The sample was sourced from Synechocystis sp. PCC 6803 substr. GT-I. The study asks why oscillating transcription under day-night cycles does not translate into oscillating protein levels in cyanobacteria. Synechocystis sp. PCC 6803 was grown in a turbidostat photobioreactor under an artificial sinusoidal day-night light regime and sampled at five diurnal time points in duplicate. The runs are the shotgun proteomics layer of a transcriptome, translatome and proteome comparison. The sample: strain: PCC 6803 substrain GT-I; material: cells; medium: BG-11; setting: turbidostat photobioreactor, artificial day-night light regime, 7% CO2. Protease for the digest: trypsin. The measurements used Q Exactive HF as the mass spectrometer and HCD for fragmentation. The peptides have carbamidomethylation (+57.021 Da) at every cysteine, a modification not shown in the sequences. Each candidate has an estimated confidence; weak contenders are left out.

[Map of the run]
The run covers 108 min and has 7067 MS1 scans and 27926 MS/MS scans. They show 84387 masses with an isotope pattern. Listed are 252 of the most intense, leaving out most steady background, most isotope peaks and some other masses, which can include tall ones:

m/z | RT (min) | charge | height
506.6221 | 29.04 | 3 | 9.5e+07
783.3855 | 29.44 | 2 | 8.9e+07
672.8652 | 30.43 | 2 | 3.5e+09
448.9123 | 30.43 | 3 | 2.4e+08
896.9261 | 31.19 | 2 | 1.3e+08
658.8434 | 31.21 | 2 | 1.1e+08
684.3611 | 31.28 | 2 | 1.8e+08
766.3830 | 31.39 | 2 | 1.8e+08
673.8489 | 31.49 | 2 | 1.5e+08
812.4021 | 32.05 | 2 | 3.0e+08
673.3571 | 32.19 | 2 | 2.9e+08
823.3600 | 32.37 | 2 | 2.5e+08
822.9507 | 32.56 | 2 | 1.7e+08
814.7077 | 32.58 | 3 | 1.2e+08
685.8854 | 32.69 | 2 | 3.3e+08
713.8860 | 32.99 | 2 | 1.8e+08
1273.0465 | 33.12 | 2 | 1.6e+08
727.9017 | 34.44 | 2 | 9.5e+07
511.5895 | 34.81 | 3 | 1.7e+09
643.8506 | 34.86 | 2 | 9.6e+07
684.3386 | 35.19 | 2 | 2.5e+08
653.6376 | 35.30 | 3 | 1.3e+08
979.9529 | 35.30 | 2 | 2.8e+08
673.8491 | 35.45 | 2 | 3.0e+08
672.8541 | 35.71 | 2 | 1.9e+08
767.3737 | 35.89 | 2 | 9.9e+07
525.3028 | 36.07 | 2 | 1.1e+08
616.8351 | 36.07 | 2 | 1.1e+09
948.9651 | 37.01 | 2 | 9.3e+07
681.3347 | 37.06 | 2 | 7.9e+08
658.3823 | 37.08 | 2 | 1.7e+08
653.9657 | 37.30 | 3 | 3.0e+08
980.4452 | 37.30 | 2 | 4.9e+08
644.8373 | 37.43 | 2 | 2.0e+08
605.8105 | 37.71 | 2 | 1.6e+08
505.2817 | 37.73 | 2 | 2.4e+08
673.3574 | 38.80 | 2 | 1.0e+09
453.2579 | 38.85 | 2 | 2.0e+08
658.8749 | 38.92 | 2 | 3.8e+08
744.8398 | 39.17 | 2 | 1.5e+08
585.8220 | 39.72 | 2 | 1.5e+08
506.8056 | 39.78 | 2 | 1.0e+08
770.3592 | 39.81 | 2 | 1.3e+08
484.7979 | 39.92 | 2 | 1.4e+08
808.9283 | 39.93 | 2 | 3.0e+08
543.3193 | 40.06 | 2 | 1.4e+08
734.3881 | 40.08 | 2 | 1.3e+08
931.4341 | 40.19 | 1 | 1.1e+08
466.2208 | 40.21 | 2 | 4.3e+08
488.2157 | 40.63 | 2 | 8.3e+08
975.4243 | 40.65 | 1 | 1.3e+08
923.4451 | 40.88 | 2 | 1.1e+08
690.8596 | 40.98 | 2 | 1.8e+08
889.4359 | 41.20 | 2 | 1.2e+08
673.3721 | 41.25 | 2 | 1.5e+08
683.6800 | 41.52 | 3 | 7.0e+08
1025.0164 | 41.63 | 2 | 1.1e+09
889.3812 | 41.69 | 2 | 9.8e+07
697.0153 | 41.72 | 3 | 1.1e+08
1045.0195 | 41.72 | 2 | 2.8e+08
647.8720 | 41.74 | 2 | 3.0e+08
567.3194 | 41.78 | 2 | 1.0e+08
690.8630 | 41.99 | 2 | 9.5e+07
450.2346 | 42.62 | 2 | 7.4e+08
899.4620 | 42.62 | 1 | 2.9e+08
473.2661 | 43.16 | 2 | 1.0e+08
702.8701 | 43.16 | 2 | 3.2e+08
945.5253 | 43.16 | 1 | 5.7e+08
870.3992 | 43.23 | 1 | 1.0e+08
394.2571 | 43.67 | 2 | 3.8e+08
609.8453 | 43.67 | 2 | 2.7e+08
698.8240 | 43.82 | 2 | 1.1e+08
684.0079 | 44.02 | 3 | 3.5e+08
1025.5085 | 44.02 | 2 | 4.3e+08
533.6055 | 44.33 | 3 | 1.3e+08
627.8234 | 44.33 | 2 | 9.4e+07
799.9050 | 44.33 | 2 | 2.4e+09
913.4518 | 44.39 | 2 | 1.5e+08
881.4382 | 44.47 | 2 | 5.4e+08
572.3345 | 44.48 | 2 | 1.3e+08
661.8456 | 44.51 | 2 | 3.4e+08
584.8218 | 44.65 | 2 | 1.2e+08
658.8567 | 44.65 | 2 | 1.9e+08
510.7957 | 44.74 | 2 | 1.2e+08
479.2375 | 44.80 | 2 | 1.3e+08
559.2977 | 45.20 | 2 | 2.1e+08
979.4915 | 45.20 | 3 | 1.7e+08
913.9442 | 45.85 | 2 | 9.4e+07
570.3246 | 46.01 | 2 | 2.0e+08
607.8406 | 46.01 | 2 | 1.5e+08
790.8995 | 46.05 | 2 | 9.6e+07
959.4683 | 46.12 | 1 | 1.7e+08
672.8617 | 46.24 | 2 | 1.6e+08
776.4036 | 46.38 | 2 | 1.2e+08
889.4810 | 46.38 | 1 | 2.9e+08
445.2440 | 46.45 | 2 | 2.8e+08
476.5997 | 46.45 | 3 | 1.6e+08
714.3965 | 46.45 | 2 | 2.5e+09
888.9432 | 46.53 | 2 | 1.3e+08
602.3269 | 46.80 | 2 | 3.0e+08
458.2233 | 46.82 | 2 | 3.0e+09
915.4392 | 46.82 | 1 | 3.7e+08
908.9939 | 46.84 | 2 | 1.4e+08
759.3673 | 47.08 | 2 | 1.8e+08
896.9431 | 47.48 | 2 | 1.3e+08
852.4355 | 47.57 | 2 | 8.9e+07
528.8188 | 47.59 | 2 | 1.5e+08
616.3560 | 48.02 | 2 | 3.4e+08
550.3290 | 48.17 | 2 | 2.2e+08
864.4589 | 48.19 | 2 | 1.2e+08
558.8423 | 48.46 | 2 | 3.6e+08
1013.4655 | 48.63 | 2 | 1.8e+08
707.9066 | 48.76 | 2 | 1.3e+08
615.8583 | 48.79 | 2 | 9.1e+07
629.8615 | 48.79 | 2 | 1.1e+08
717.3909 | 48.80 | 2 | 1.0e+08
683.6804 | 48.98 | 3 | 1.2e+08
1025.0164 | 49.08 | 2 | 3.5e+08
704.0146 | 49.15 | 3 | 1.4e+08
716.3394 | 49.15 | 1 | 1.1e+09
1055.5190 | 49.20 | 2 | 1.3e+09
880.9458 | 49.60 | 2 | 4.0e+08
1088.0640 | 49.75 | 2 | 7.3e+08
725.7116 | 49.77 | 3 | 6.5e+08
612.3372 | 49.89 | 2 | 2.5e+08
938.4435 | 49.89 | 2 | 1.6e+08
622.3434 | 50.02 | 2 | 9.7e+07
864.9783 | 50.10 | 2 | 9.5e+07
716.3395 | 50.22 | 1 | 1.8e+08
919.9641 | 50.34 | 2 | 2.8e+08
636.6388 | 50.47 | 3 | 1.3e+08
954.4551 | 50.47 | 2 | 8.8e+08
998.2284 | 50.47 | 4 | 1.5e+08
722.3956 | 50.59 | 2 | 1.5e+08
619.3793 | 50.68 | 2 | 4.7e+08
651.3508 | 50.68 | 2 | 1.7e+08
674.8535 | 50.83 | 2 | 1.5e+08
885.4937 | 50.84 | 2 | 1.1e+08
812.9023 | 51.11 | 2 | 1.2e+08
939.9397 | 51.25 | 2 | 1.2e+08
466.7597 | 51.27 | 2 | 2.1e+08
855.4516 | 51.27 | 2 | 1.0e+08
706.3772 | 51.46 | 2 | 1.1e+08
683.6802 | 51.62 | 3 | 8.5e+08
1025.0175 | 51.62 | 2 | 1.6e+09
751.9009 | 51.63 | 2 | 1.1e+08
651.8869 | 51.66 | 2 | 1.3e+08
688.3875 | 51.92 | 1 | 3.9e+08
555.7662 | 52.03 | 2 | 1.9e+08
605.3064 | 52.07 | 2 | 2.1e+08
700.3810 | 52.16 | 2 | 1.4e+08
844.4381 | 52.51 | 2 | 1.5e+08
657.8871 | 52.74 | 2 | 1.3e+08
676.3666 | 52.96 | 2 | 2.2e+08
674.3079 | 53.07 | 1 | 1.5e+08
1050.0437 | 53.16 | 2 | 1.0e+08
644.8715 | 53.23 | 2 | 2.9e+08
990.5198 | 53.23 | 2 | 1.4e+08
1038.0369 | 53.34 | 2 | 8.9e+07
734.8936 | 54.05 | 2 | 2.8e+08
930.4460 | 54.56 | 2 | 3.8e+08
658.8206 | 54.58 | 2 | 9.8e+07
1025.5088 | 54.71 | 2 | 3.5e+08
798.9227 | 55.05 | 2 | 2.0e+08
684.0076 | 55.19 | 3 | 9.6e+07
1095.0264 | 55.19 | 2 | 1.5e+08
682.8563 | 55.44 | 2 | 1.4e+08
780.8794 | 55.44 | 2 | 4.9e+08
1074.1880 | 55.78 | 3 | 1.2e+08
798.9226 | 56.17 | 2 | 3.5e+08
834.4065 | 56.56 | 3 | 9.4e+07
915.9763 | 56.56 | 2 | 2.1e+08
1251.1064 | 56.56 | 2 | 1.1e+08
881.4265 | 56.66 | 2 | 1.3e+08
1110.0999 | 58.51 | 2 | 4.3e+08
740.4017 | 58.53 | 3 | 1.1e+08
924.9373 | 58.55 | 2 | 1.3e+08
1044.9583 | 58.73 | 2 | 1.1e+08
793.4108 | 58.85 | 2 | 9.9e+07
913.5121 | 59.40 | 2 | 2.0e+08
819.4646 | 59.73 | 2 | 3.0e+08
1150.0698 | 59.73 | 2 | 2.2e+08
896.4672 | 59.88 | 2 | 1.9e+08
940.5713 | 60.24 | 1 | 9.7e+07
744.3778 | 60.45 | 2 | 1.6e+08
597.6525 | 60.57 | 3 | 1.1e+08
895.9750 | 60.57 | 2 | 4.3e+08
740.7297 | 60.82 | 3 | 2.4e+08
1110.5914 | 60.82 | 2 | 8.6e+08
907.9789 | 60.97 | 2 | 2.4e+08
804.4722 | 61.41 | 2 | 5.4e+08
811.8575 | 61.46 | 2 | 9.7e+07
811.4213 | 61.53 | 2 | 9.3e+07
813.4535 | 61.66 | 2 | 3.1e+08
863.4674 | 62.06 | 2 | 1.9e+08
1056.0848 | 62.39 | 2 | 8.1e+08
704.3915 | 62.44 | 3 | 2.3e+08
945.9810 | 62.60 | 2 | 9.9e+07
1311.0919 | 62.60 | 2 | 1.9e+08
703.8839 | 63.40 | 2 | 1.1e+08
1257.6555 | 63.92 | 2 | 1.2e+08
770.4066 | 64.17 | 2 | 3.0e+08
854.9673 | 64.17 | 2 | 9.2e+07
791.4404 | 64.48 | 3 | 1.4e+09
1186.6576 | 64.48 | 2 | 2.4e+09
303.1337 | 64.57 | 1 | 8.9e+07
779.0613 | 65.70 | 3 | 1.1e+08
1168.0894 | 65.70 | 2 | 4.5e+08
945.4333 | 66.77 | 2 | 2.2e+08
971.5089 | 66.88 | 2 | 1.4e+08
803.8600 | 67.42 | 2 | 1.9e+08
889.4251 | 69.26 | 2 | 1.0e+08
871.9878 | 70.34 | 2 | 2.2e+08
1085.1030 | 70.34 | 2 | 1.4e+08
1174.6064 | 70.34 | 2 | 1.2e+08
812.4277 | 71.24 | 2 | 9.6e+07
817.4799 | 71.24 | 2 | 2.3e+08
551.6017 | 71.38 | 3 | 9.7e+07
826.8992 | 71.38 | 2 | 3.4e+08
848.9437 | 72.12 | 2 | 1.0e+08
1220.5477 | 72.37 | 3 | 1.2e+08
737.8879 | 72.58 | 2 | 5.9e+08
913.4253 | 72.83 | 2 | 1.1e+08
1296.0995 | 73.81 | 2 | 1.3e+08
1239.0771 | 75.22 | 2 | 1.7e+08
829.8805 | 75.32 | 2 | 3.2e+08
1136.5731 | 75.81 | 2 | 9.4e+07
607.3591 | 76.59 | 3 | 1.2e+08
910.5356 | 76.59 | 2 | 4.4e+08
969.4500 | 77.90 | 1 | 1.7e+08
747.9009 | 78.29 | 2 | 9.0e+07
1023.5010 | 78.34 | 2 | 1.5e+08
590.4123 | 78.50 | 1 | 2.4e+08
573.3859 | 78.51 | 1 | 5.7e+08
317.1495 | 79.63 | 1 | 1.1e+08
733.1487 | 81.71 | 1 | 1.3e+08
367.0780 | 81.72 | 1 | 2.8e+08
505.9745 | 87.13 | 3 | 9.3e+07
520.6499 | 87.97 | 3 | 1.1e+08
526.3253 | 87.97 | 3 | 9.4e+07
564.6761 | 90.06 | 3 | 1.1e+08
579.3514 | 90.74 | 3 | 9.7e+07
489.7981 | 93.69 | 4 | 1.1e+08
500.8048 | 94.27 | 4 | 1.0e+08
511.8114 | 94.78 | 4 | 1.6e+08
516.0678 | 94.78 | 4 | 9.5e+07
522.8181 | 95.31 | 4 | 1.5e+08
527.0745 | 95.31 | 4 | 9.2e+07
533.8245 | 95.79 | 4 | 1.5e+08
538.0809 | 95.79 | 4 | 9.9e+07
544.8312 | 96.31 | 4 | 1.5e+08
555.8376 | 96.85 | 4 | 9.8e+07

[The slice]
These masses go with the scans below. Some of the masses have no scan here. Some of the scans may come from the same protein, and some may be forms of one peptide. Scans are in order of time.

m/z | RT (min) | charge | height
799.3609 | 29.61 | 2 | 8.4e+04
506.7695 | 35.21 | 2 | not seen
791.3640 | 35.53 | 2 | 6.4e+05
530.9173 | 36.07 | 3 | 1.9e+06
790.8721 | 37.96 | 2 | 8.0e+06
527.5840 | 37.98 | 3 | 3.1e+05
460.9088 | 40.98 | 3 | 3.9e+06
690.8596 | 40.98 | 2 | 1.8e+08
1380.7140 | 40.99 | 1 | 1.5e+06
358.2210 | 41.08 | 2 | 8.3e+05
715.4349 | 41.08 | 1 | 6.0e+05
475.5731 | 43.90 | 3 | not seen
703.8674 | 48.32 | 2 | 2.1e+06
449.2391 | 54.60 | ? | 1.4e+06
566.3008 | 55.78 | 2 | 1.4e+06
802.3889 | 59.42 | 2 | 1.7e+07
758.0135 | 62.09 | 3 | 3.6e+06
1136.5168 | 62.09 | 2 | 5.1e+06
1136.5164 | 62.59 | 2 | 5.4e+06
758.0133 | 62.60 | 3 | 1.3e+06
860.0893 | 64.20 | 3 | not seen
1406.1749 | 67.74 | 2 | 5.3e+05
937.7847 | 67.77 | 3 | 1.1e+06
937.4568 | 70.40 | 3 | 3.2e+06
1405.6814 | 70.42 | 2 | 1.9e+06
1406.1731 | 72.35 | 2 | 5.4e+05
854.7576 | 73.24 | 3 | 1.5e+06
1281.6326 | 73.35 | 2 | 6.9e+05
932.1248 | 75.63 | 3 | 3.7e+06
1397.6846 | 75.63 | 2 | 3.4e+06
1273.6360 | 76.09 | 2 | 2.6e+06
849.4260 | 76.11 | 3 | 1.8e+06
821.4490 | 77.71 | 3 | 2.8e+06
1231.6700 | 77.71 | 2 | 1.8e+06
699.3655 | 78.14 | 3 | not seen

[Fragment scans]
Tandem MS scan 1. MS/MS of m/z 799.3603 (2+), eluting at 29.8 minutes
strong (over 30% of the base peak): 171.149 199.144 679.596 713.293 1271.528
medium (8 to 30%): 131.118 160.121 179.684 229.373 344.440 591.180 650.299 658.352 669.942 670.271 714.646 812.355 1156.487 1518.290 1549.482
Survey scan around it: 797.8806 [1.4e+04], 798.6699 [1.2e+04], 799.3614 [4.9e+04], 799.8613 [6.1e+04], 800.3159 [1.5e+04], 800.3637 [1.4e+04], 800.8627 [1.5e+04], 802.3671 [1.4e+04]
Fragment annotation: {"713.293": "y5", "171.149": "a2", "199.144": "b2", "1271.528": "y10", "812.355": "y6", "1156.487": "y9"}
Hits:
1. VVQDSEQVN[Deamidated]EM[Oxidation]FR | 0.80

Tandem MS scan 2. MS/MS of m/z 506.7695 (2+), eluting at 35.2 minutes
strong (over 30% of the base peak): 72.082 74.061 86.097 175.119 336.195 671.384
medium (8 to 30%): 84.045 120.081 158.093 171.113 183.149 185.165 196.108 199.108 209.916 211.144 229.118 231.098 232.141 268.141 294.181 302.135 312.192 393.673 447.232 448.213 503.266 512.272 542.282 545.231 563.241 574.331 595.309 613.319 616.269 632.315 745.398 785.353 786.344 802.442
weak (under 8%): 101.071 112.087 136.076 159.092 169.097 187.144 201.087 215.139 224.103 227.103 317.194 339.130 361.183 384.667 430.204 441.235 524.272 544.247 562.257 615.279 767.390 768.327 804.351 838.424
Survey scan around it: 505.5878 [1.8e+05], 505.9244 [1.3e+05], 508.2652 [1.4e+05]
Fragment annotation: {"86.097": "immonium L/I", "175.119": "y1", "268.141": "b2", "745.398": "y6", "158.093": "y1-17", "84.045": "a1", "632.315": "y5", "112.087": "immonium R-17", "317.194": "y3", "767.390": "b6", "159.092": "immonium W", "838.424": "b7", "101.071": "immonium Q"}
Hits:
1. [Gln->pyro-Glu]-QRIEWAAR | 0.99

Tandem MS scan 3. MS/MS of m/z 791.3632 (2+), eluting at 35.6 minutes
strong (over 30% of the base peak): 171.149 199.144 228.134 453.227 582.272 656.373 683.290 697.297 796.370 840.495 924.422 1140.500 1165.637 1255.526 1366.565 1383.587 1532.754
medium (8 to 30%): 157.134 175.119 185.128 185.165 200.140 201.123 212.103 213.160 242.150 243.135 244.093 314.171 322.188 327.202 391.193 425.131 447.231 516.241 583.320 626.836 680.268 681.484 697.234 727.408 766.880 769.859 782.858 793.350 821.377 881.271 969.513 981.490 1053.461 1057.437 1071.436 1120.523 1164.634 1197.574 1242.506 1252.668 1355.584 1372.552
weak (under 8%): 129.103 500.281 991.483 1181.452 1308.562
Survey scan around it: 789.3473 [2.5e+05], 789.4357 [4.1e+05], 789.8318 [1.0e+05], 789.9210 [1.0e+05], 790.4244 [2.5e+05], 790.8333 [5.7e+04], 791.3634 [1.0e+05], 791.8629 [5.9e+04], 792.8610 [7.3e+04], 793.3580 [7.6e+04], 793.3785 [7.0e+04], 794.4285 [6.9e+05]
Fragment annotation: {"697.297": "y5", "171.149": "a2", "1255.526": "y10", "582.272": "y4", "796.370": "y6", "1140.500": "y9", "199.144": "b2", "683.290": "y11-18^2+", "924.422": "y7", "1366.565": "y11-17", "1383.587": "y11", "228.134": "int(VQ)", "453.227": "y3", "782.858": "precursor-17^2+", "1053.461": "y8", "200.140": "int(VQ-28)", "175.119": "y1", "244.093": "int(QD)", "680.268": "y5-17", "327.202": "b3", "322.188": "y2"}
Hits:
1. VVQDSEQVN[Deamidated]EMFR | 0.99

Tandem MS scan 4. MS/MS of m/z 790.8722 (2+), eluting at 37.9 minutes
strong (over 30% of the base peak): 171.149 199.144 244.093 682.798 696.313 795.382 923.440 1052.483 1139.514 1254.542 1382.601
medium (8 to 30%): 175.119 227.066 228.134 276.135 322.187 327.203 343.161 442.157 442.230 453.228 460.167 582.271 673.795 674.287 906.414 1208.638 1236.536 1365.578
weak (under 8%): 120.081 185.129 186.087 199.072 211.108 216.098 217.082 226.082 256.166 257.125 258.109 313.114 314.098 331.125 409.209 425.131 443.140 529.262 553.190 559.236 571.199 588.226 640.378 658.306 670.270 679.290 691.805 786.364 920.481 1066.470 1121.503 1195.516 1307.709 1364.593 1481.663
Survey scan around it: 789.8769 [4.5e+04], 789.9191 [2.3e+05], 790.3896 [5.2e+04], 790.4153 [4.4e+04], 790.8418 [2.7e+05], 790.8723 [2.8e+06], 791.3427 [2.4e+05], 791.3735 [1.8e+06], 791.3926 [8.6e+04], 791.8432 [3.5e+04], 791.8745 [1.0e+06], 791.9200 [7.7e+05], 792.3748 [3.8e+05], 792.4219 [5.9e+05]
Compared with scan 3, the neutral mass is about 0.98 Da lighter. The peaks in common include that scan's b2, b3, y1, y2, y3 and y4. Moved by the same mass: that scan's y5 to 696.313, y6 to 795.382, y7 to 923.440, y8 to 1052.483, y9 to 1139.514.
Fragment annotation: {"1254.542": "y10", "171.149": "a2", "696.313": "y5", "1139.514": "y9", "682.798": "y11-18^2+", "1382.601": "y11", "795.382": "y6", "923.440": "y7", "199.144": "b2", "1052.483": "y8", "244.093": "int(QD)", "1365.578": "y11-17", "453.228": "y3", "175.119": "y1", "327.203": "b3", "322.187": "y2", "582.271": "y4", "228.134": "int(VQ)", "460.167": "int(QDSE)", "906.414": "y7-17", "442.230": "b4", "343.161": "int(VQD)", "1236.536": "y10-18", "691.805": "y11^2+", "1364.593": "y11-18", "331.125": "int(QDS)", "120.081": "immonium F", "786.364": "b7", "313.114": "int(QDS-18)", "217.082": "int(SE)", "679.290": "y5-17", "199.072": "int(SE-18)", "216.098": "int(QD-28)", "529.262": "b5", "1481.663": "y12", "1121.503": "y9-18", "658.306": "b6"}
Hits:
1. VVQDSEQVNEMFR | 0.99
Probable second peptide in the scan: EAGQEDDAENLFDK [z=2] - b3 258.109, y3 409.209, y9 1066.470, y10 1195.516

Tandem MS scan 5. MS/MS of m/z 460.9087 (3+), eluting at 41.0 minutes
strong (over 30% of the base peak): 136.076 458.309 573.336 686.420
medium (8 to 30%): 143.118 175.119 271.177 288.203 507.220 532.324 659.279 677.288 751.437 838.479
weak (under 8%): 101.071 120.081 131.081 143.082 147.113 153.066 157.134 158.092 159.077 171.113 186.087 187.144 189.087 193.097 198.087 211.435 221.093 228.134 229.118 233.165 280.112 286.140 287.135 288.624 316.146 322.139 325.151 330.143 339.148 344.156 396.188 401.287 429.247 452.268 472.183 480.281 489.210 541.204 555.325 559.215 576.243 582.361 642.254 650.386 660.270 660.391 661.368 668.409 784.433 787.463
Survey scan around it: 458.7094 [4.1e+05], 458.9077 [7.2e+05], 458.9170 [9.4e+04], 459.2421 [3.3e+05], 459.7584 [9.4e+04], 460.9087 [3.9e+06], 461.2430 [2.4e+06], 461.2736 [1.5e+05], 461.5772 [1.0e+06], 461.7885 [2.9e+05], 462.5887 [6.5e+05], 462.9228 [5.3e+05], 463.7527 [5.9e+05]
Fragment annotation: {"573.336": "y5", "458.309": "y4", "136.076": "immonium Y", "686.420": "y6", "288.203": "y2", "175.119": "y1", "143.118": "int(GI-28)", "677.288": "b7-18", "271.177": "y2-17", "507.220": "b5", "221.093": "b2", "401.287": "y3", "159.077": "int(GT)", "555.325": "y5-18", "171.113": "int(GI)", "489.210": "b5-18", "286.140": "int(LDG)", "576.243": "b6-18", "787.463": "y7", "101.071": "immonium Q", "287.135": "int(TGQ)", "193.097": "a2", "322.139": "b3", "344.156": "int(GTGQ)", "668.409": "y6-18", "229.118": "int(LD)", "186.087": "int(GQ)", "158.092": "y1-17", "189.087": "int(ST)", "131.081": "int(GT-28)"}
Hits:
1. YGTGQSTLDGIIR | 0.99

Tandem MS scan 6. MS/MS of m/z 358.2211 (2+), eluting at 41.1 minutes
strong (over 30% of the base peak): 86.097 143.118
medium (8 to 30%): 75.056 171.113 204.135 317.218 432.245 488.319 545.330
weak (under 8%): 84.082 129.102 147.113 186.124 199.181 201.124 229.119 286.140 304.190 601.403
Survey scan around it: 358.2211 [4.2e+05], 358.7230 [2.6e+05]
Fragment annotation: {"143.118": "a2", "86.097": "immonium L/I", "545.330": "y5", "317.218": "y3", "204.135": "y2", "171.113": "b2", "432.245": "y4", "147.113": "y1", "129.102": "y1-18", "229.119": "int(LD)", "186.124": "y2-18", "201.124": "int(LD-28)", "84.082": "immonium K-17", "286.140": "int(DLG)"}
Hits:
1. GILDLGK | 0.99

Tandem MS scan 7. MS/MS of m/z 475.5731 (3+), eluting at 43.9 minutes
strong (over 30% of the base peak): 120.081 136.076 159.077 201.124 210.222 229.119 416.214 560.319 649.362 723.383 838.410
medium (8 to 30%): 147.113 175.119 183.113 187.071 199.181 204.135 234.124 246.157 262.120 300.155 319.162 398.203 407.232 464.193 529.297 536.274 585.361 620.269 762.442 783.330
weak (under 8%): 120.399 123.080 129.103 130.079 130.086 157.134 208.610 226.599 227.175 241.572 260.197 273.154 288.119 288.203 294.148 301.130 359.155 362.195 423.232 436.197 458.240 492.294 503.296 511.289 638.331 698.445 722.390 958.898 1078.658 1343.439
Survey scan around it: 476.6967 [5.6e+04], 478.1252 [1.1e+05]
Fragment annotation: {"136.076": "immonium Y", "416.214": "y4", "120.081": "immonium F", "204.135": "y2", "319.162": "y3", "147.113": "y1", "262.120": "b2", "620.269": "b5", "529.297": "y5", "234.124": "a2", "783.330": "b6", "398.203": "y4-18", "130.086": "y1-17", "129.103": "y1-18", "359.155": "int(TEQ)", "208.610": "y4^2+"}
Hits:
1. NFTEQYILPN[Deamidated]GK | 0.99

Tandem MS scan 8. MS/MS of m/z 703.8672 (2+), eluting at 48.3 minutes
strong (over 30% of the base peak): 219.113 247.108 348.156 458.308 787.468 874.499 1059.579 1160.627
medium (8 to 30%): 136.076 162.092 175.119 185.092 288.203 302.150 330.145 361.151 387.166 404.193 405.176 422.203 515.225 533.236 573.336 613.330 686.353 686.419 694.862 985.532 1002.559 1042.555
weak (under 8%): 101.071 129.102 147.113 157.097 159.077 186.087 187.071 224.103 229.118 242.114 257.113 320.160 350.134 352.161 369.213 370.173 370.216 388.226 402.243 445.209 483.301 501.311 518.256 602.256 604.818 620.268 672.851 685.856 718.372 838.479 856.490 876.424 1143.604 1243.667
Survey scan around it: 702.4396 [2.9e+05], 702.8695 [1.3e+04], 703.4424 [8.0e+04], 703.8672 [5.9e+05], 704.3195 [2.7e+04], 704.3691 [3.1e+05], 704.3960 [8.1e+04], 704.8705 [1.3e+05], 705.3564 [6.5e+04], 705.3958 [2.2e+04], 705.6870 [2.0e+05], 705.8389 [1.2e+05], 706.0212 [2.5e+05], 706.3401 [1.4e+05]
Compared with scan 5, this peptide measures about 26.02 Da heavier. Shared peaks include that scan's y1, y2, y4, y5, y6 and y7. Shifted by that mass: scan 5's b2 to 247.108, b3 to 348.156, b5 to 533.236.
Fragment annotation: {"874.499": "y8", "247.108": "b2", "458.308": "y4", "1059.579": "y10", "219.113": "a2", "787.468": "y7", "348.156": "b3", "1160.627": "y11", "686.419": "y6", "136.076": "immonium Y", "573.336": "y5", "1002.559": "y9", "175.119": "y1", "387.166": "b4-18", "533.236": "b5", "405.176": "b4", "515.225": "b5-18", "288.203": "y2", "1042.555": "y10-17", "694.862": "precursor-18^2+", "162.092": "a1", "985.532": "y9-17", "330.145": "b3-18", "320.160": "a3", "101.071": "immonium Q", "229.118": "int(LD)", "159.077": "int(GT)", "1143.604": "y11-17", "602.256": "b6-18", "856.490": "y8-18", "620.268": "b6", "186.087": "int(GQ)"}
Hits:
1. [Delta:H(2)C(2)]-YGTGQSTLDGIIR | 0.85

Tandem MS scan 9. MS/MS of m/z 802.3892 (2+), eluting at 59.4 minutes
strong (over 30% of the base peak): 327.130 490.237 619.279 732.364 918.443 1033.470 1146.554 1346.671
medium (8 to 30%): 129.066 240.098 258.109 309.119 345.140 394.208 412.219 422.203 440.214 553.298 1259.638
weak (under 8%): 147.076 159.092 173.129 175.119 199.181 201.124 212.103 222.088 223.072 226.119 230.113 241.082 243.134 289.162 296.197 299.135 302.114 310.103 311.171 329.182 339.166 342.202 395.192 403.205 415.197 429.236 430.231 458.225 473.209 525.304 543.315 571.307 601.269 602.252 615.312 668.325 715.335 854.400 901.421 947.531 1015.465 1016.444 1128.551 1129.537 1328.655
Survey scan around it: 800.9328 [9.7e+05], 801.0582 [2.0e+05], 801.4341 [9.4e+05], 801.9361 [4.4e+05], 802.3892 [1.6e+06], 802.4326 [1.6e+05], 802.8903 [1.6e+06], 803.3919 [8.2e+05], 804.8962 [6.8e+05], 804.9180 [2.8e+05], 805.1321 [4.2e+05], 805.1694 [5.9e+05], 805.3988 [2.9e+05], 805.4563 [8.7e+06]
Fragment annotation: {"1033.470": "y8", "1146.554": "y9", "918.443": "y7", "327.130": "b3-18", "732.364": "y6", "1346.671": "y11", "619.279": "y5", "490.237": "y4", "440.214": "b4-18", "240.098": "b2-18", "258.109": "b2", "345.140": "b3", "1259.638": "y10", "553.298": "b5-18", "458.225": "b4", "201.124": "int(SL)", "241.082": "b2-17", "403.205": "y3", "1016.444": "y8-17", "173.129": "int(SL-28)", "175.119": "y1", "668.325": "b6-18", "430.231": "a4", "429.236": "int(SLID)", "1015.465": "y8-18", "289.162": "y2", "415.197": "int(IDW)", "854.400": "b7-18", "1129.537": "y9-17", "159.092": "immonium W", "602.252": "y5-17", "571.307": "b5", "901.421": "y7-17", "543.315": "a5", "1328.655": "y11-18", "243.134": "int(LE)", "473.209": "y4-17", "601.269": "y5-18", "1128.551": "y9-18", "302.114": "int(DW)", "311.171": "int(QSL-18)", "342.202": "int(LID)", "230.113": "a2", "715.335": "y6-17", "329.182": "int(QSL)"}
Hits:
1. EQSLIDWLESNNR | 0.99

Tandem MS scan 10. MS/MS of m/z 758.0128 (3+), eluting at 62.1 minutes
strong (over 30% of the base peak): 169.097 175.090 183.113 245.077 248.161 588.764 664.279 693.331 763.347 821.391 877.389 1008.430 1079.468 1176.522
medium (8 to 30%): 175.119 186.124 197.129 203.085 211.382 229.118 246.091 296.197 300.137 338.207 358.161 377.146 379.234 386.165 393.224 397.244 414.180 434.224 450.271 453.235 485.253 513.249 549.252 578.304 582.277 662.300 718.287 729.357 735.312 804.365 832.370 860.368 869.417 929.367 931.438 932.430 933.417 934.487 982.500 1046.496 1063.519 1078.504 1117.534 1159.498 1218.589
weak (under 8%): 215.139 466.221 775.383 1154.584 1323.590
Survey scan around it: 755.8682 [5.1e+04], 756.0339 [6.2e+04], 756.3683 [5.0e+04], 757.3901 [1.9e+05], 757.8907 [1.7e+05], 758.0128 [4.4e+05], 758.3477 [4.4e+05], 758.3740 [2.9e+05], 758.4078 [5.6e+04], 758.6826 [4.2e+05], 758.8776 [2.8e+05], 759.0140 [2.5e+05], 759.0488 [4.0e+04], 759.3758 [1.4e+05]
Fragment annotation: {"664.279": "y6", "1176.522": "y11", "588.764": "y11^2+", "877.389": "y8", "248.161": "y2", "763.347": "y7", "1008.430": "y9", "169.097": "int(PA)", "1079.468": "y10", "175.090": "a2", "549.252": "y5", "434.224": "y4", "414.180": "int(PAMN)", "203.085": "b2", "735.312": "b7", "718.287": "b7-17", "931.438": "b9-18", "662.300": "y12^2+", "377.146": "int(FND)", "197.129": "int(LT-18)", "1159.498": "y11-17", "513.249": "int(PAMNV)", "1078.504": "b10-18", "246.091": "int(MN)", "386.165": "int(NDGV)", "860.368": "y8-17", "300.137": "int(PAM)", "215.139": "int(LT)", "1323.590": "y12"}
Hits:
1. AMFNDGVLTFPAMNVN[Deamidated]DADTK | 0.99

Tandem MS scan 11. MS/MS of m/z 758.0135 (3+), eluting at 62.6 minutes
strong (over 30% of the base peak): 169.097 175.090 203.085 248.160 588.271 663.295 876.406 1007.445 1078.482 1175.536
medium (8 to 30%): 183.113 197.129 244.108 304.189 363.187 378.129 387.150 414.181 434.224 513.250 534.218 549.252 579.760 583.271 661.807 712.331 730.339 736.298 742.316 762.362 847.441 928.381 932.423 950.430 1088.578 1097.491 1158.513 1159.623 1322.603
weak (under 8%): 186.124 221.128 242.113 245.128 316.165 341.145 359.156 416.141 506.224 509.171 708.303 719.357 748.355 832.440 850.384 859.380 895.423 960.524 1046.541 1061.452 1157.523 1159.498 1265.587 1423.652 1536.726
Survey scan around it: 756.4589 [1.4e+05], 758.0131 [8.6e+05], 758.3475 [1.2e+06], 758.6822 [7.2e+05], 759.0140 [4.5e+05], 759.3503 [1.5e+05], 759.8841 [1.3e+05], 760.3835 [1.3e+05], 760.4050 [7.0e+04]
Same precursor as scan 10 and at about the same time. A modification may sit on another residue here, which would move the fragments between the two sites. Shared peaks include that scan's b2, y2, y4 and y5.
Fragment annotation: {"1175.536": "y11", "588.271": "y11^2+", "876.406": "y8", "663.295": "y6", "1007.445": "y9", "175.090": "a2", "1078.482": "y10", "248.160": "y2", "169.097": "int(PA)", "203.085": "b2", "762.362": "y7", "434.224": "y4", "736.298": "b7", "414.181": "int(PAMN)", "932.423": "b9-18", "378.129": "int(FN[Deamidated]D)", "1158.513": "y11-17", "661.807": "y12^2+", "549.252": "y5", "1322.603": "y12", "513.250": "int(PAMNV)", "579.760": "y11-17^2+", "950.430": "b9", "387.150": "int(N[Deamidated]DGV)", "363.187": "y3", "712.331": "y13^2+", "1097.491": "b10", "509.171": "int(MFN[Deamidated]D)", "859.380": "y8-17", "1423.652": "y13", "895.423": "y17-18^2+", "1157.523": "y11-18", "416.141": "int(NDAD)", "316.165": "int(FPA)", "1536.726": "y14", "245.128": "int(FP)", "1061.452": "y10-17", "708.303": "a7", "1265.587": "b12"}
Hits:
1. AMFN[Deamidated]DGVLTFPAMNVNDADTK | 0.95

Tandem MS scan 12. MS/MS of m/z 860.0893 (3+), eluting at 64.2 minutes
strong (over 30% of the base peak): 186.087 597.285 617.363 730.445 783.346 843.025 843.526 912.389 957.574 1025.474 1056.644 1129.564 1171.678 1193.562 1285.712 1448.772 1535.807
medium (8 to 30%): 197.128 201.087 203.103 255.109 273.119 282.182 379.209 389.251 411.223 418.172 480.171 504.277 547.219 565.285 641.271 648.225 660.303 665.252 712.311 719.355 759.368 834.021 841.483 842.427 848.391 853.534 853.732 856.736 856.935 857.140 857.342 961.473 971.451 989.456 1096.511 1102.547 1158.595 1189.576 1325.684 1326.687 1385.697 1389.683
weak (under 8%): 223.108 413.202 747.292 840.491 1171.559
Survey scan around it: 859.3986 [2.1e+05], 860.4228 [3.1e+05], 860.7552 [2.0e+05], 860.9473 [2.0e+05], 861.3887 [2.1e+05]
Fragment annotation: {"1193.562": "y11", "597.285": "y11^2+", "1129.564": "y11-64", "912.389": "y8", "783.346": "y7", "1025.474": "y9", "379.209": "y3", "282.182": "int(PAI)", "1389.683": "y13", "1096.511": "y10", "660.303": "b7", "712.311": "y6", "848.391": "y8-64", "989.456": "b10", "759.368": "b8", "411.223": "int(PAIE)", "1189.576": "b12", "1385.697": "b14", "547.219": "b6", "1102.547": "b11", "961.473": "y9-64", "565.285": "y11-64^2+", "641.271": "y5", "971.451": "b10-18", "1326.687": "y13-64 isotope", "1325.684": "y13-64", "1171.559": "b12-18"}
Hits:
1. GM[Oxidation]GADVIVTEISPVPAIEAAM[Oxidation]DGFR | 0.99
Probable second peptide in the scan: NASYNDVVQLLDTLR [z=2] - b2 186.087, b3 273.119, y3 389.251, y4 504.277, y5 617.363, b6 665.252, y6 730.445, y8 957.574, y9 1056.644, y11 1285.712, y12 1448.772, y13 1535.807

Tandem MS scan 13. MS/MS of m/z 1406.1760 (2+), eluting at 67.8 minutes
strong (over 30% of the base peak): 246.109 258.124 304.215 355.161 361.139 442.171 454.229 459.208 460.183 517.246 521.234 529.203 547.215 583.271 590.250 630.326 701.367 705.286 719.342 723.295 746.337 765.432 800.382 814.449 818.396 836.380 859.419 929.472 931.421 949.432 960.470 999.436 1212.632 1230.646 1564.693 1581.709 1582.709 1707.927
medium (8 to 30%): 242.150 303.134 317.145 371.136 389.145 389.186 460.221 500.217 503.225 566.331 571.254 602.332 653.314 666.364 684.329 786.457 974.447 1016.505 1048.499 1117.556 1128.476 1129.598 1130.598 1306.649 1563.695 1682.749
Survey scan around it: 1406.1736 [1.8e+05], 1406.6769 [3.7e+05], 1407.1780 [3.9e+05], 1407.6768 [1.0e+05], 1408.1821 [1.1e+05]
Fragment annotation: {"1230.646": "b12", "836.380": "y8", "1582.709": "y14 isotope", "1581.709": "y14", "746.337": "int(PEQVEY)", "630.326": "b6", "723.295": "y7", "814.449": "b8", "460.183": "int(N[Deamidated]SWA)", "590.250": "y6-18", "701.367": "b7", "355.161": "int(PEQ)", "999.436": "y9", "583.271": "int(PEQVE)", "705.286": "y7-18", "521.234": "y5", "1212.632": "b12-18", "929.472": "b9", "246.109": "y3-18", "454.229": "int(PEQV)", "517.246": "b5", "1564.693": "y14-17", "258.124": "int(WA)", "786.457": "a8", "1563.695": "y14-18", "684.329": "b7-17", "503.225": "y5-18", "1130.598": "b11 isotope", "1129.598": "b11", "602.332": "a6", "1682.749": "y15", "1016.505": "b10", "500.217": "b5-17", "317.145": "y4-18", "1128.476": "y10", "371.136": "int(N[Deamidated]SW-18)", "566.331": "b6-64", "389.186": "int(AM[Oxidation]GI)", "389.145": "int(N[Deamidated]SW)", "460.221": "b4", "242.150": "b2"}
Hits:
1. LQAM[Oxidation]GIAIDSLTPEQVEYIN[Deamidated]SWASGT | 0.95

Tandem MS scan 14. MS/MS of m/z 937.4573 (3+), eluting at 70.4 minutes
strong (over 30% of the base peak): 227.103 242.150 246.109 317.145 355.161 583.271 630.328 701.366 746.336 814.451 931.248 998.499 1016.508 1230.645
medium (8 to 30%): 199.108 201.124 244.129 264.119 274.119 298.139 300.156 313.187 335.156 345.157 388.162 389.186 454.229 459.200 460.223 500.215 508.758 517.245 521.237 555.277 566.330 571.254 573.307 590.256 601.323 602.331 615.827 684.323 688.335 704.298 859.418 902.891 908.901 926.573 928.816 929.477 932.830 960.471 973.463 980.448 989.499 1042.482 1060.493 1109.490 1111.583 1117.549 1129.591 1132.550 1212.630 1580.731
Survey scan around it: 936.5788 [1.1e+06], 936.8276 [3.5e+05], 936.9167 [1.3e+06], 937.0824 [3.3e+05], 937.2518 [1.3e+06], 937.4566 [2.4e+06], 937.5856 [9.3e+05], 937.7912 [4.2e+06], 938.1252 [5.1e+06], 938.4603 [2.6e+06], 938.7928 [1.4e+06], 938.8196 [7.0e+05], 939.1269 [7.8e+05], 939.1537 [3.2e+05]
Against scan 13, the neutral mass is about 0.99 Da lighter. Shared peaks include that scan's b6, b7, b8, b9, b10, b11, b12 and y5. Shifted by that mass: scan 13's y14 to 1580.731.
Fragment annotation: {"246.109": "y3-18", "355.161": "int(PEQ)", "583.271": "int(PEQVE)", "630.328": "b6", "1230.645": "b12", "701.366": "b7", "746.336": "int(PEQVEY)", "998.499": "b10-18", "814.451": "b8", "242.150": "b2", "317.145": "y4-18", "1016.508": "b10", "227.103": "int(PE)", "454.229": "int(PEQV)", "460.223": "b4", "1212.630": "b12-18", "1129.591": "b11", "929.477": "b9", "313.187": "b3", "335.156": "y4", "517.245": "b5", "388.162": "int(NSW)", "264.119": "y3", "704.298": "y7-18", "1580.731": "y14", "500.215": "b5-17", "602.331": "a6", "459.200": "int(NSWA)", "389.186": "int(AM[Oxidation]GI)", "199.108": "int(TP)", "274.119": "int(SW)", "1109.490": "y10-18", "300.156": "int(AID)", "521.237": "y5", "980.448": "y9-18", "566.330": "b6-64", "590.256": "y6-18", "345.157": "int(SWA)", "1111.583": "b11-18", "201.124": "int(SL)"}
Hits:
1. LQAM[Oxidation]GIAIDSLTPEQVEYINSWASGT | 0.99

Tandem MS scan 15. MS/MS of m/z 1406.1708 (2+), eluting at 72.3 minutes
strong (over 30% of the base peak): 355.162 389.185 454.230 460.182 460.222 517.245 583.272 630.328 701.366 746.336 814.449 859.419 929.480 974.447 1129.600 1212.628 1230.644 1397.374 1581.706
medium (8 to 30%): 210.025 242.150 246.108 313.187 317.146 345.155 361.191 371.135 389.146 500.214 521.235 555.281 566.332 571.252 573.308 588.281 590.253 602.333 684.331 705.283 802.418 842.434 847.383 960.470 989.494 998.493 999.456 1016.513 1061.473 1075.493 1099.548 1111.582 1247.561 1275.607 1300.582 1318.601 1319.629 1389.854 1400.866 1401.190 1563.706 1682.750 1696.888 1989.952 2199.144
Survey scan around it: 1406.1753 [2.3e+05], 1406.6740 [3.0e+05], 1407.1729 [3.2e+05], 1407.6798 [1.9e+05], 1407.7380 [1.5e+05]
Same precursor as scan 13, but 4 min later. Shared peaks include that scan's b9, b10, b11, b12, y5, y9, y14 and y15.
Fragment annotation: {"1230.644": "b12", "583.272": "int(PEQVE)", "746.336": "int(PEQVEY)", "1581.706": "y14", "701.366": "b7", "814.449": "b8", "630.328": "b6", "355.162": "int(PEQ)", "1212.628": "b12-18", "454.230": "int(PEQV)", "460.222": "b4", "929.480": "b9", "1129.600": "b11", "389.185": "int(AM[Oxidation]GI)", "517.245": "b5", "460.182": "int(N[Deamidated]SWA)", "500.214": "b5-17", "246.108": "y3-18", "242.150": "b2", "602.333": "a6", "1563.706": "y14-18", "313.187": "b3", "705.283": "y7-18", "684.331": "b7-17", "389.146": "int(N[Deamidated]SW)", "1016.513": "b10", "521.235": "y5", "1111.582": "b11-18", "998.493": "b10-18", "345.155": "int(SWA)", "566.332": "b6-64", "317.146": "y4-18", "999.456": "y9", "371.135": "int(N[Deamidated]SW-18)", "1682.750": "y15", "590.253": "y6-18"}
Hits:
1. LQAM[Oxidation]GIAIDSLTPEQVEYIN[Deamidated]SWASGT | 0.90

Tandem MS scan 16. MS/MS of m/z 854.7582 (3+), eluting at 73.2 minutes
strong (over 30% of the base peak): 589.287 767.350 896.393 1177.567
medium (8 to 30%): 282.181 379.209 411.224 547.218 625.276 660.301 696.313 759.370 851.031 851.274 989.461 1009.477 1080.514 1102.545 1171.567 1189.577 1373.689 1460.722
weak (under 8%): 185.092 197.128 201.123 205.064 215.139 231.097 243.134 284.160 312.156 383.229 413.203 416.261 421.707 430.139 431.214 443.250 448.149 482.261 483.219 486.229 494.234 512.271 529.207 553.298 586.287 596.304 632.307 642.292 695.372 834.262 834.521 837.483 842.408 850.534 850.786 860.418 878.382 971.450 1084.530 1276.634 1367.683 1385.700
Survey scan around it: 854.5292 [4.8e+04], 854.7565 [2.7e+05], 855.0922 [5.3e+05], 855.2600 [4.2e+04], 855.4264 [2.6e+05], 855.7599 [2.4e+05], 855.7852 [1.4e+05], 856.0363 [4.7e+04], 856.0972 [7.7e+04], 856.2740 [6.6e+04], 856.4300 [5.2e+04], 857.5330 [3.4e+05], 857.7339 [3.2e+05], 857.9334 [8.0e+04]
Against scan 12, the neutral mass is about 15.99 Da lighter. Recurring here: scan 12's b6, b7, b8, b10, b11, b12, b14 and y3. Shifted by that mass: scan 12's y5 to 625.276, y6 to 696.313, y7 to 767.350, y8 to 896.393, y9 to 1009.477.
Fragment annotation: {"1177.567": "y11", "896.393": "y8", "589.287": "y11^2+", "767.350": "y7", "379.209": "y3", "1009.477": "y9", "1373.689": "y13", "696.313": "y6", "1080.514": "y10", "625.276": "y5", "759.370": "b8", "411.224": "int(PAIE)", "989.461": "b10", "1171.567": "b12-18", "282.181": "int(PAI)", "1189.577": "b12", "660.301": "b7", "547.218": "b6", "1460.722": "y14", "1102.545": "b11", "1385.700": "b14", "971.450": "b10-18", "197.128": "int(PV)", "494.234": "y4", "860.418": "b9", "482.261": "int(PAIEA)", "205.064": "b2", "529.207": "b6-18", "596.304": "b7-64", "430.139": "b5-18", "642.292": "b7-18", "284.160": "int(SPV)", "842.408": "b9-18", "231.097": "int(TE)", "185.092": "int(SP)", "448.149": "b5", "243.134": "int(EI)", "1276.634": "y12", "878.382": "y8-18", "1084.530": "b11-18", "215.139": "int(EI-28)", "431.214": "int(TEIS)", "201.123": "int(VT)", "553.298": "int(PAIEAA)", "632.307": "a7", "483.219": "b6-64", "443.250": "int(IVTE)", "695.372": "b8-64", "1367.683": "b14-18"}
Hits:
1. GM[Oxidation]GADVIVTEISPVPAIEAAMDGFR | 0.99

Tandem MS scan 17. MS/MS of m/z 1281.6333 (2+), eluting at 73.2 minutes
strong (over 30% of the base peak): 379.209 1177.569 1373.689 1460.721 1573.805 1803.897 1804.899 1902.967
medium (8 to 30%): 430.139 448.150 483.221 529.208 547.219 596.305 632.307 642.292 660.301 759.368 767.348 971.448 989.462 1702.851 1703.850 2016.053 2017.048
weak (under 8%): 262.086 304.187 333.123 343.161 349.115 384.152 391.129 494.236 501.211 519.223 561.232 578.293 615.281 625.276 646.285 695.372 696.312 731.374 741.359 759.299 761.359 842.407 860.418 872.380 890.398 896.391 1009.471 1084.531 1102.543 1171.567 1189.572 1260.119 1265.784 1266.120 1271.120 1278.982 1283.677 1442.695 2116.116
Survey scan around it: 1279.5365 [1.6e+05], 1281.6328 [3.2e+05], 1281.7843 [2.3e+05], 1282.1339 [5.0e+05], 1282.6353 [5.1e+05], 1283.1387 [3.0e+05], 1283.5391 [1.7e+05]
Same neutral mass as scan 16, at another charge and at about the same time. Recurring here: that scan's y5, y6, y7, y8, y9, y11, y13 and y14.
Fragment annotation: {"1460.721": "y14", "1373.689": "y13", "1804.899": "y17 isotope", "1803.897": "y17", "1177.569": "y11", "379.209": "y3", "1902.967": "y18", "1573.805": "y15", "1703.850": "y16 isotope", "2017.048": "y19 isotope", "547.219": "b6", "1702.851": "y16", "660.301": "b7", "2016.053": "y19", "759.368": "b8", "596.305": "b7-64", "642.292": "b7-18", "529.208": "b6-18", "632.307": "a7", "483.221": "b6-64", "767.348": "y7", "430.139": "b5-18", "989.462": "b10", "448.150": "b5", "971.448": "b10-18", "896.391": "y8", "519.223": "a6", "1102.543": "b11", "741.359": "b8-18", "695.372": "b8-64", "860.418": "b9", "696.312": "y6", "625.276": "y5", "494.236": "y4", "333.123": "b4", "1189.572": "b12", "343.161": "int(GADV)", "1084.531": "b11-18", "391.129": "int(M[Oxidation]GAD)", "842.407": "b9-18", "731.374": "a8", "1009.471": "y9", "262.086": "b3", "384.152": "b5-64", "1171.567": "b12-18"}
Hits:
1. GM[Oxidation]GADVIVTEISPVPAIEAAMDGFR | 0.99

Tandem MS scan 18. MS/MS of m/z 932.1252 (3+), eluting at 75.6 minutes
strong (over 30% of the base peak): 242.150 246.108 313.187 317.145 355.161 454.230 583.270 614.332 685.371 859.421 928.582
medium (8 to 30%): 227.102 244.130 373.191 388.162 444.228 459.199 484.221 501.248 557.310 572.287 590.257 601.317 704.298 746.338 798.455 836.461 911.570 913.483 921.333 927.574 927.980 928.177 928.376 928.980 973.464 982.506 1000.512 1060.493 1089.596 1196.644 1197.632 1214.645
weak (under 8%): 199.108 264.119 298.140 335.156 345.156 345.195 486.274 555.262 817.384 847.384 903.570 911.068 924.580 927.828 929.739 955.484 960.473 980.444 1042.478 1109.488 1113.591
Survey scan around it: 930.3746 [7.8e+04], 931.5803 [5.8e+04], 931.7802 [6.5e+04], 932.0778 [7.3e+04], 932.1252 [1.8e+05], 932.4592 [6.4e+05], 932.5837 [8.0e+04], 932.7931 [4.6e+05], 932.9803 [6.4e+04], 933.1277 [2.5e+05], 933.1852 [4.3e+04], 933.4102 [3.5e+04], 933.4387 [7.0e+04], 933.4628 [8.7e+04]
Against scan 14, this peptide measures about 16.00 Da lighter. Shared peaks include that scan's b2, b3, y3 and y4. Shifted by that mass: that scan's b4 to 444.228, b5 to 501.248, b6 to 614.332, b7 to 685.371, b8 to 798.455.
Fragment annotation: {"246.108": "y3-18", "355.161": "int(PEQ)", "242.150": "b2", "313.187": "b3", "614.332": "b6", "583.270": "int(PEQVE)", "685.371": "b7", "317.145": "y4-18", "454.230": "int(PEQV)", "798.455": "b8", "982.506": "b10-18", "1214.645": "b12", "227.102": "int(PE)", "746.338": "int(PEQVEY)", "1196.644": "b12-18", "1000.512": "b10", "373.191": "int(AMGI)", "388.162": "int(NSW)", "484.221": "b5-17", "913.483": "b9", "501.248": "b5", "444.228": "b4", "704.298": "y7-18", "590.257": "y6-18", "459.199": "int(NSWA)", "335.156": "y4", "199.108": "int(TP)", "1113.591": "b11", "980.444": "y9-18", "264.119": "y3", "345.156": "int(SWA)", "817.384": "y8-18", "1109.488": "y10-18"}
Hits:
1. LQAMGIAIDSLTPEQVEYINSWASGT | 0.99

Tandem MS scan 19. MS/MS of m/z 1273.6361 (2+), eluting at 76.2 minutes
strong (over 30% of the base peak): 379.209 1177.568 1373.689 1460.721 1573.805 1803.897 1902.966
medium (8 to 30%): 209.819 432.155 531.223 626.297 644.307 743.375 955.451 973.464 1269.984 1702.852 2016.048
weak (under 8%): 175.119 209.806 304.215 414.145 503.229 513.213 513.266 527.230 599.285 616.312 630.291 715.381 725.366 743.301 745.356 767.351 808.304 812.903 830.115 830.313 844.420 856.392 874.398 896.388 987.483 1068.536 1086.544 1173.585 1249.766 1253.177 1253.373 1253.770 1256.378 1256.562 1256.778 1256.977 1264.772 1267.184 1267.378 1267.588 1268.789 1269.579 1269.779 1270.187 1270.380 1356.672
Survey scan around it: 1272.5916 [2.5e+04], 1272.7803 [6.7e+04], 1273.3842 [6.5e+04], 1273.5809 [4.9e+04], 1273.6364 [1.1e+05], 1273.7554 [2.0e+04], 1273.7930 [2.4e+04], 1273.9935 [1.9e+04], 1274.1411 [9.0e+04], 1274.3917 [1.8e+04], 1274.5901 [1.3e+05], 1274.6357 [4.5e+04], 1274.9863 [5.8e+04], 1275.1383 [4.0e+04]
Compared with scan 17, the neutral mass is about 15.99 Da lighter. Shared peaks include that scan's y11, y13, y14, y15, y16, y17, y18 and y19. Moved by the same mass: scan 17's b5 to 432.155, b6 to 531.223, b7 to 644.307, b8 to 743.375, b9 to 844.420.
Fragment annotation: {"1460.721": "y14", "1373.689": "y13", "1803.897": "y17", "1573.805": "y15", "1177.568": "y11", "379.209": "y3", "1902.966": "y18", "1702.852": "y16", "644.307": "b7", "531.223": "b6", "2016.048": "y19", "743.375": "b8", "973.464": "b10", "432.155": "b5", "626.297": "b7-18", "955.451": "b10-18", "414.145": "b5-18", "616.312": "a7", "513.213": "b6-18", "896.388": "y8", "1086.544": "b11", "503.229": "a6", "767.351": "y7", "175.119": "y1", "725.366": "b8-18", "844.420": "b9", "1068.536": "b11-18", "715.381": "a8", "1173.585": "b12", "1356.672": "y13-17"}
Hits:
1. GMGADVIVTEISPVPAIEAAMDGFR | 0.99

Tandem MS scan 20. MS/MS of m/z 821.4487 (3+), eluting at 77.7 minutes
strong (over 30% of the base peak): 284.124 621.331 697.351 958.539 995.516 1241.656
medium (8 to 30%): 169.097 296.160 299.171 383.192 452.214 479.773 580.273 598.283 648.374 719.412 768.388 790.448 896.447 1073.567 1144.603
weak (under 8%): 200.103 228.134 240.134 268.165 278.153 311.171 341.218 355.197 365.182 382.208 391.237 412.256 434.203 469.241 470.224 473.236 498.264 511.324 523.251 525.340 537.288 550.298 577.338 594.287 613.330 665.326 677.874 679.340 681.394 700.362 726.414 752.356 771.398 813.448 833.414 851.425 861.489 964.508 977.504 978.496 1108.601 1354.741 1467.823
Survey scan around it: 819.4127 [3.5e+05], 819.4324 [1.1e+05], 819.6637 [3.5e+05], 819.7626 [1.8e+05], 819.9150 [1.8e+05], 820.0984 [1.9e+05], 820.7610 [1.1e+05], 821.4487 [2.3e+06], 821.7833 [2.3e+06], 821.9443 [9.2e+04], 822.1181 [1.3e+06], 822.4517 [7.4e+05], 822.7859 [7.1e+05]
Fragment annotation: {"1241.656": "y13", "958.539": "y10", "995.516": "b10", "697.351": "b7", "284.124": "int(PAD)", "621.331": "y13^2+", "768.388": "b8", "383.192": "b4", "1073.567": "y11", "598.283": "b6", "479.773": "y10^2+", "719.412": "y7", "296.160": "b3", "790.448": "y8", "452.214": "b5-18", "299.171": "int(QVA)", "580.273": "b6-18", "169.097": "int(PA)", "896.447": "b9", "1144.603": "y12", "648.374": "y6", "1108.601": "b11", "861.489": "y9", "412.256": "int(AQVL)", "1354.741": "y14", "365.182": "b4-18", "355.197": "a4", "577.338": "y5", "523.251": "int(PADPAA)", "978.496": "b10-17", "268.165": "a3", "382.208": "int(PAAAA)", "200.103": "int(AQ)", "278.153": "y2", "677.874": "y14^2+", "977.504": "b10-18", "1467.823": "y15", "469.241": "int(PAAAAS)", "470.224": "b5", "228.134": "int(QV)", "679.340": "b7-18", "391.237": "y3", "311.171": "int(PAAA)", "341.218": "int(QVL)", "537.288": "y11^2+", "240.134": "int(PAA)"}
Hits:
1. [Gln->pyro-Glu]-QLASSQVAQVLIPADPAAAASVLMK | 0.99

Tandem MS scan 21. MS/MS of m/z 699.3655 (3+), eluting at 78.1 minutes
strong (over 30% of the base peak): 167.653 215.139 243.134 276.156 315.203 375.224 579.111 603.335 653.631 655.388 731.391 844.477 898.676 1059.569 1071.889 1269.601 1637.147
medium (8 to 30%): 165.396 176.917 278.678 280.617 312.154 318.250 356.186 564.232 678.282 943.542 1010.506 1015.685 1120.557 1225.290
Fragment annotation: {"844.477": "y7", "731.391": "y6", "215.139": "a2", "375.224": "y3", "276.156": "y2", "243.134": "b2", "603.335": "y5", "312.154": "b3-18", "943.542": "y8"}
Hits:
1. LESLFLN[Deamidated]GYDVLQDLVEK | 0.90

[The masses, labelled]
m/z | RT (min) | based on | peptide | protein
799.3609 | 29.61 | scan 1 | VVQDSEQVN[Deamidated]EM[Oxidation]FR (uncertain) | Sensory transduction histidine kinase (Q55788), if the peptide is right
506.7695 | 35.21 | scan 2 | [Gln->pyro-Glu]-QRIEWAAR | ahcY
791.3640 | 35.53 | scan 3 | VVQDSEQVN[Deamidated]EMFR | Sensory transduction histidine kinase (Q55788)
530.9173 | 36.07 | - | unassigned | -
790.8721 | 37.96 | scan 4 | VVQDSEQVNEMFR | Sensory transduction histidine kinase (Q55788)
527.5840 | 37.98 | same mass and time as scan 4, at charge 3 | VVQDSEQVNEMFR | Sensory transduction histidine kinase (Q55788)
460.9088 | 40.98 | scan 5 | YGTGQSTLDGIIR | ahcY
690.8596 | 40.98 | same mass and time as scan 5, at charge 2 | YGTGQSTLDGIIR | ahcY
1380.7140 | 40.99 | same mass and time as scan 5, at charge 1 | YGTGQSTLDGIIR | ahcY
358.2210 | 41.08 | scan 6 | GILDLGK | Sensory transduction histidine kinase (Q55788)
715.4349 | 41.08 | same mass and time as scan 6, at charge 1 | GILDLGK | Sensory transduction histidine kinase (Q55788)
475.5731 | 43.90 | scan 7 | NFTEQYILPN[Deamidated]GK | ahcY
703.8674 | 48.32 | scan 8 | [Delta:H(2)C(2)]-YGTGQSTLDGIIR | ahcY
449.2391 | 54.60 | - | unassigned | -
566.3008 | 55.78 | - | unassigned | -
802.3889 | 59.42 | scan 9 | EQSLIDWLESNNR | Ssl0242 protein (P74470)
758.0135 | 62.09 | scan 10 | AMFNDGVLTFPAMNVN[Deamidated]DADTK | ahcY
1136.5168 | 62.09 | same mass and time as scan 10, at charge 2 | AMFNDGVLTFPAMNVN[Deamidated]DADTK | ahcY
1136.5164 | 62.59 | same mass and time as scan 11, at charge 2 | AMFN[Deamidated]DGVLTFPAMNVNDADTK | ahcY
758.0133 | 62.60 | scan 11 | AMFN[Deamidated]DGVLTFPAMNVNDADTK | ahcY
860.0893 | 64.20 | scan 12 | GM[Oxidation]GADVIVTEISPVPAIEAAM[Oxidation]DGFR | ahcY
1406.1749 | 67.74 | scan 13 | LQAM[Oxidation]GIAIDSLTPEQVEYIN[Deamidated]SWASGT | ahcY
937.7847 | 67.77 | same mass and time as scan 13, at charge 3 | LQAM[Oxidation]GIAIDSLTPEQVEYIN[Deamidated]SWASGT | ahcY
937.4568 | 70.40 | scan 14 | LQAM[Oxidation]GIAIDSLTPEQVEYINSWASGT | ahcY
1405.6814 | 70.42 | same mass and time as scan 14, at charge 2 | LQAM[Oxidation]GIAIDSLTPEQVEYINSWASGT | ahcY
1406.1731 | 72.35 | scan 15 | LQAM[Oxidation]GIAIDSLTPEQVEYIN[Deamidated]SWASGT | ahcY
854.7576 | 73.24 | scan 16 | GM[Oxidation]GADVIVTEISPVPAIEAAMDGFR | ahcY
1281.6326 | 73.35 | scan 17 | GM[Oxidation]GADVIVTEISPVPAIEAAMDGFR | ahcY
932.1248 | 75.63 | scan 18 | LQAMGIAIDSLTPEQVEYINSWASGT | ahcY
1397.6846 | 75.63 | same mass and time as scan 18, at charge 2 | LQAMGIAIDSLTPEQVEYINSWASGT | ahcY
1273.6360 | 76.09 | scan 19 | GMGADVIVTEISPVPAIEAAMDGFR | ahcY
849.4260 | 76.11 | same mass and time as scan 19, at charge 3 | GMGADVIVTEISPVPAIEAAMDGFR | ahcY
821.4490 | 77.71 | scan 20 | [Gln->pyro-Glu]-QLASSQVAQVLIPADPAAAASVLMK | Sensory transduction histidine kinase (Q55788)
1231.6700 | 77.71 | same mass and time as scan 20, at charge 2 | [Gln->pyro-Glu]-QLASSQVAQVLIPADPAAAASVLMK | Sensory transduction histidine kinase (Q55788)
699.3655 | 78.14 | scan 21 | LESLFLN[Deamidated]GYDVLQDLVEK | Sensory transduction histidine kinase (Q55788)

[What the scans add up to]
- Scans 2, 5, 7, 8, 10, 11, 12, 13, 14, 15, 16, 17, 18 and 19: 6 peptides of Adenosylhomocysteinase (ahcY, P74008). These scans cover residues 23-30, 167-187, 194-206, 235-259, 324-335 and 400-425 of its 425 residues.
- Scans 3, 4, 6, 20 and 21: 4 peptides of Sensory transduction histidine kinase (slr0073, Q55788). These scans cover residues 37-56, 98-115 and 273-297 of its 315 residues. Scan 1 may belong here too.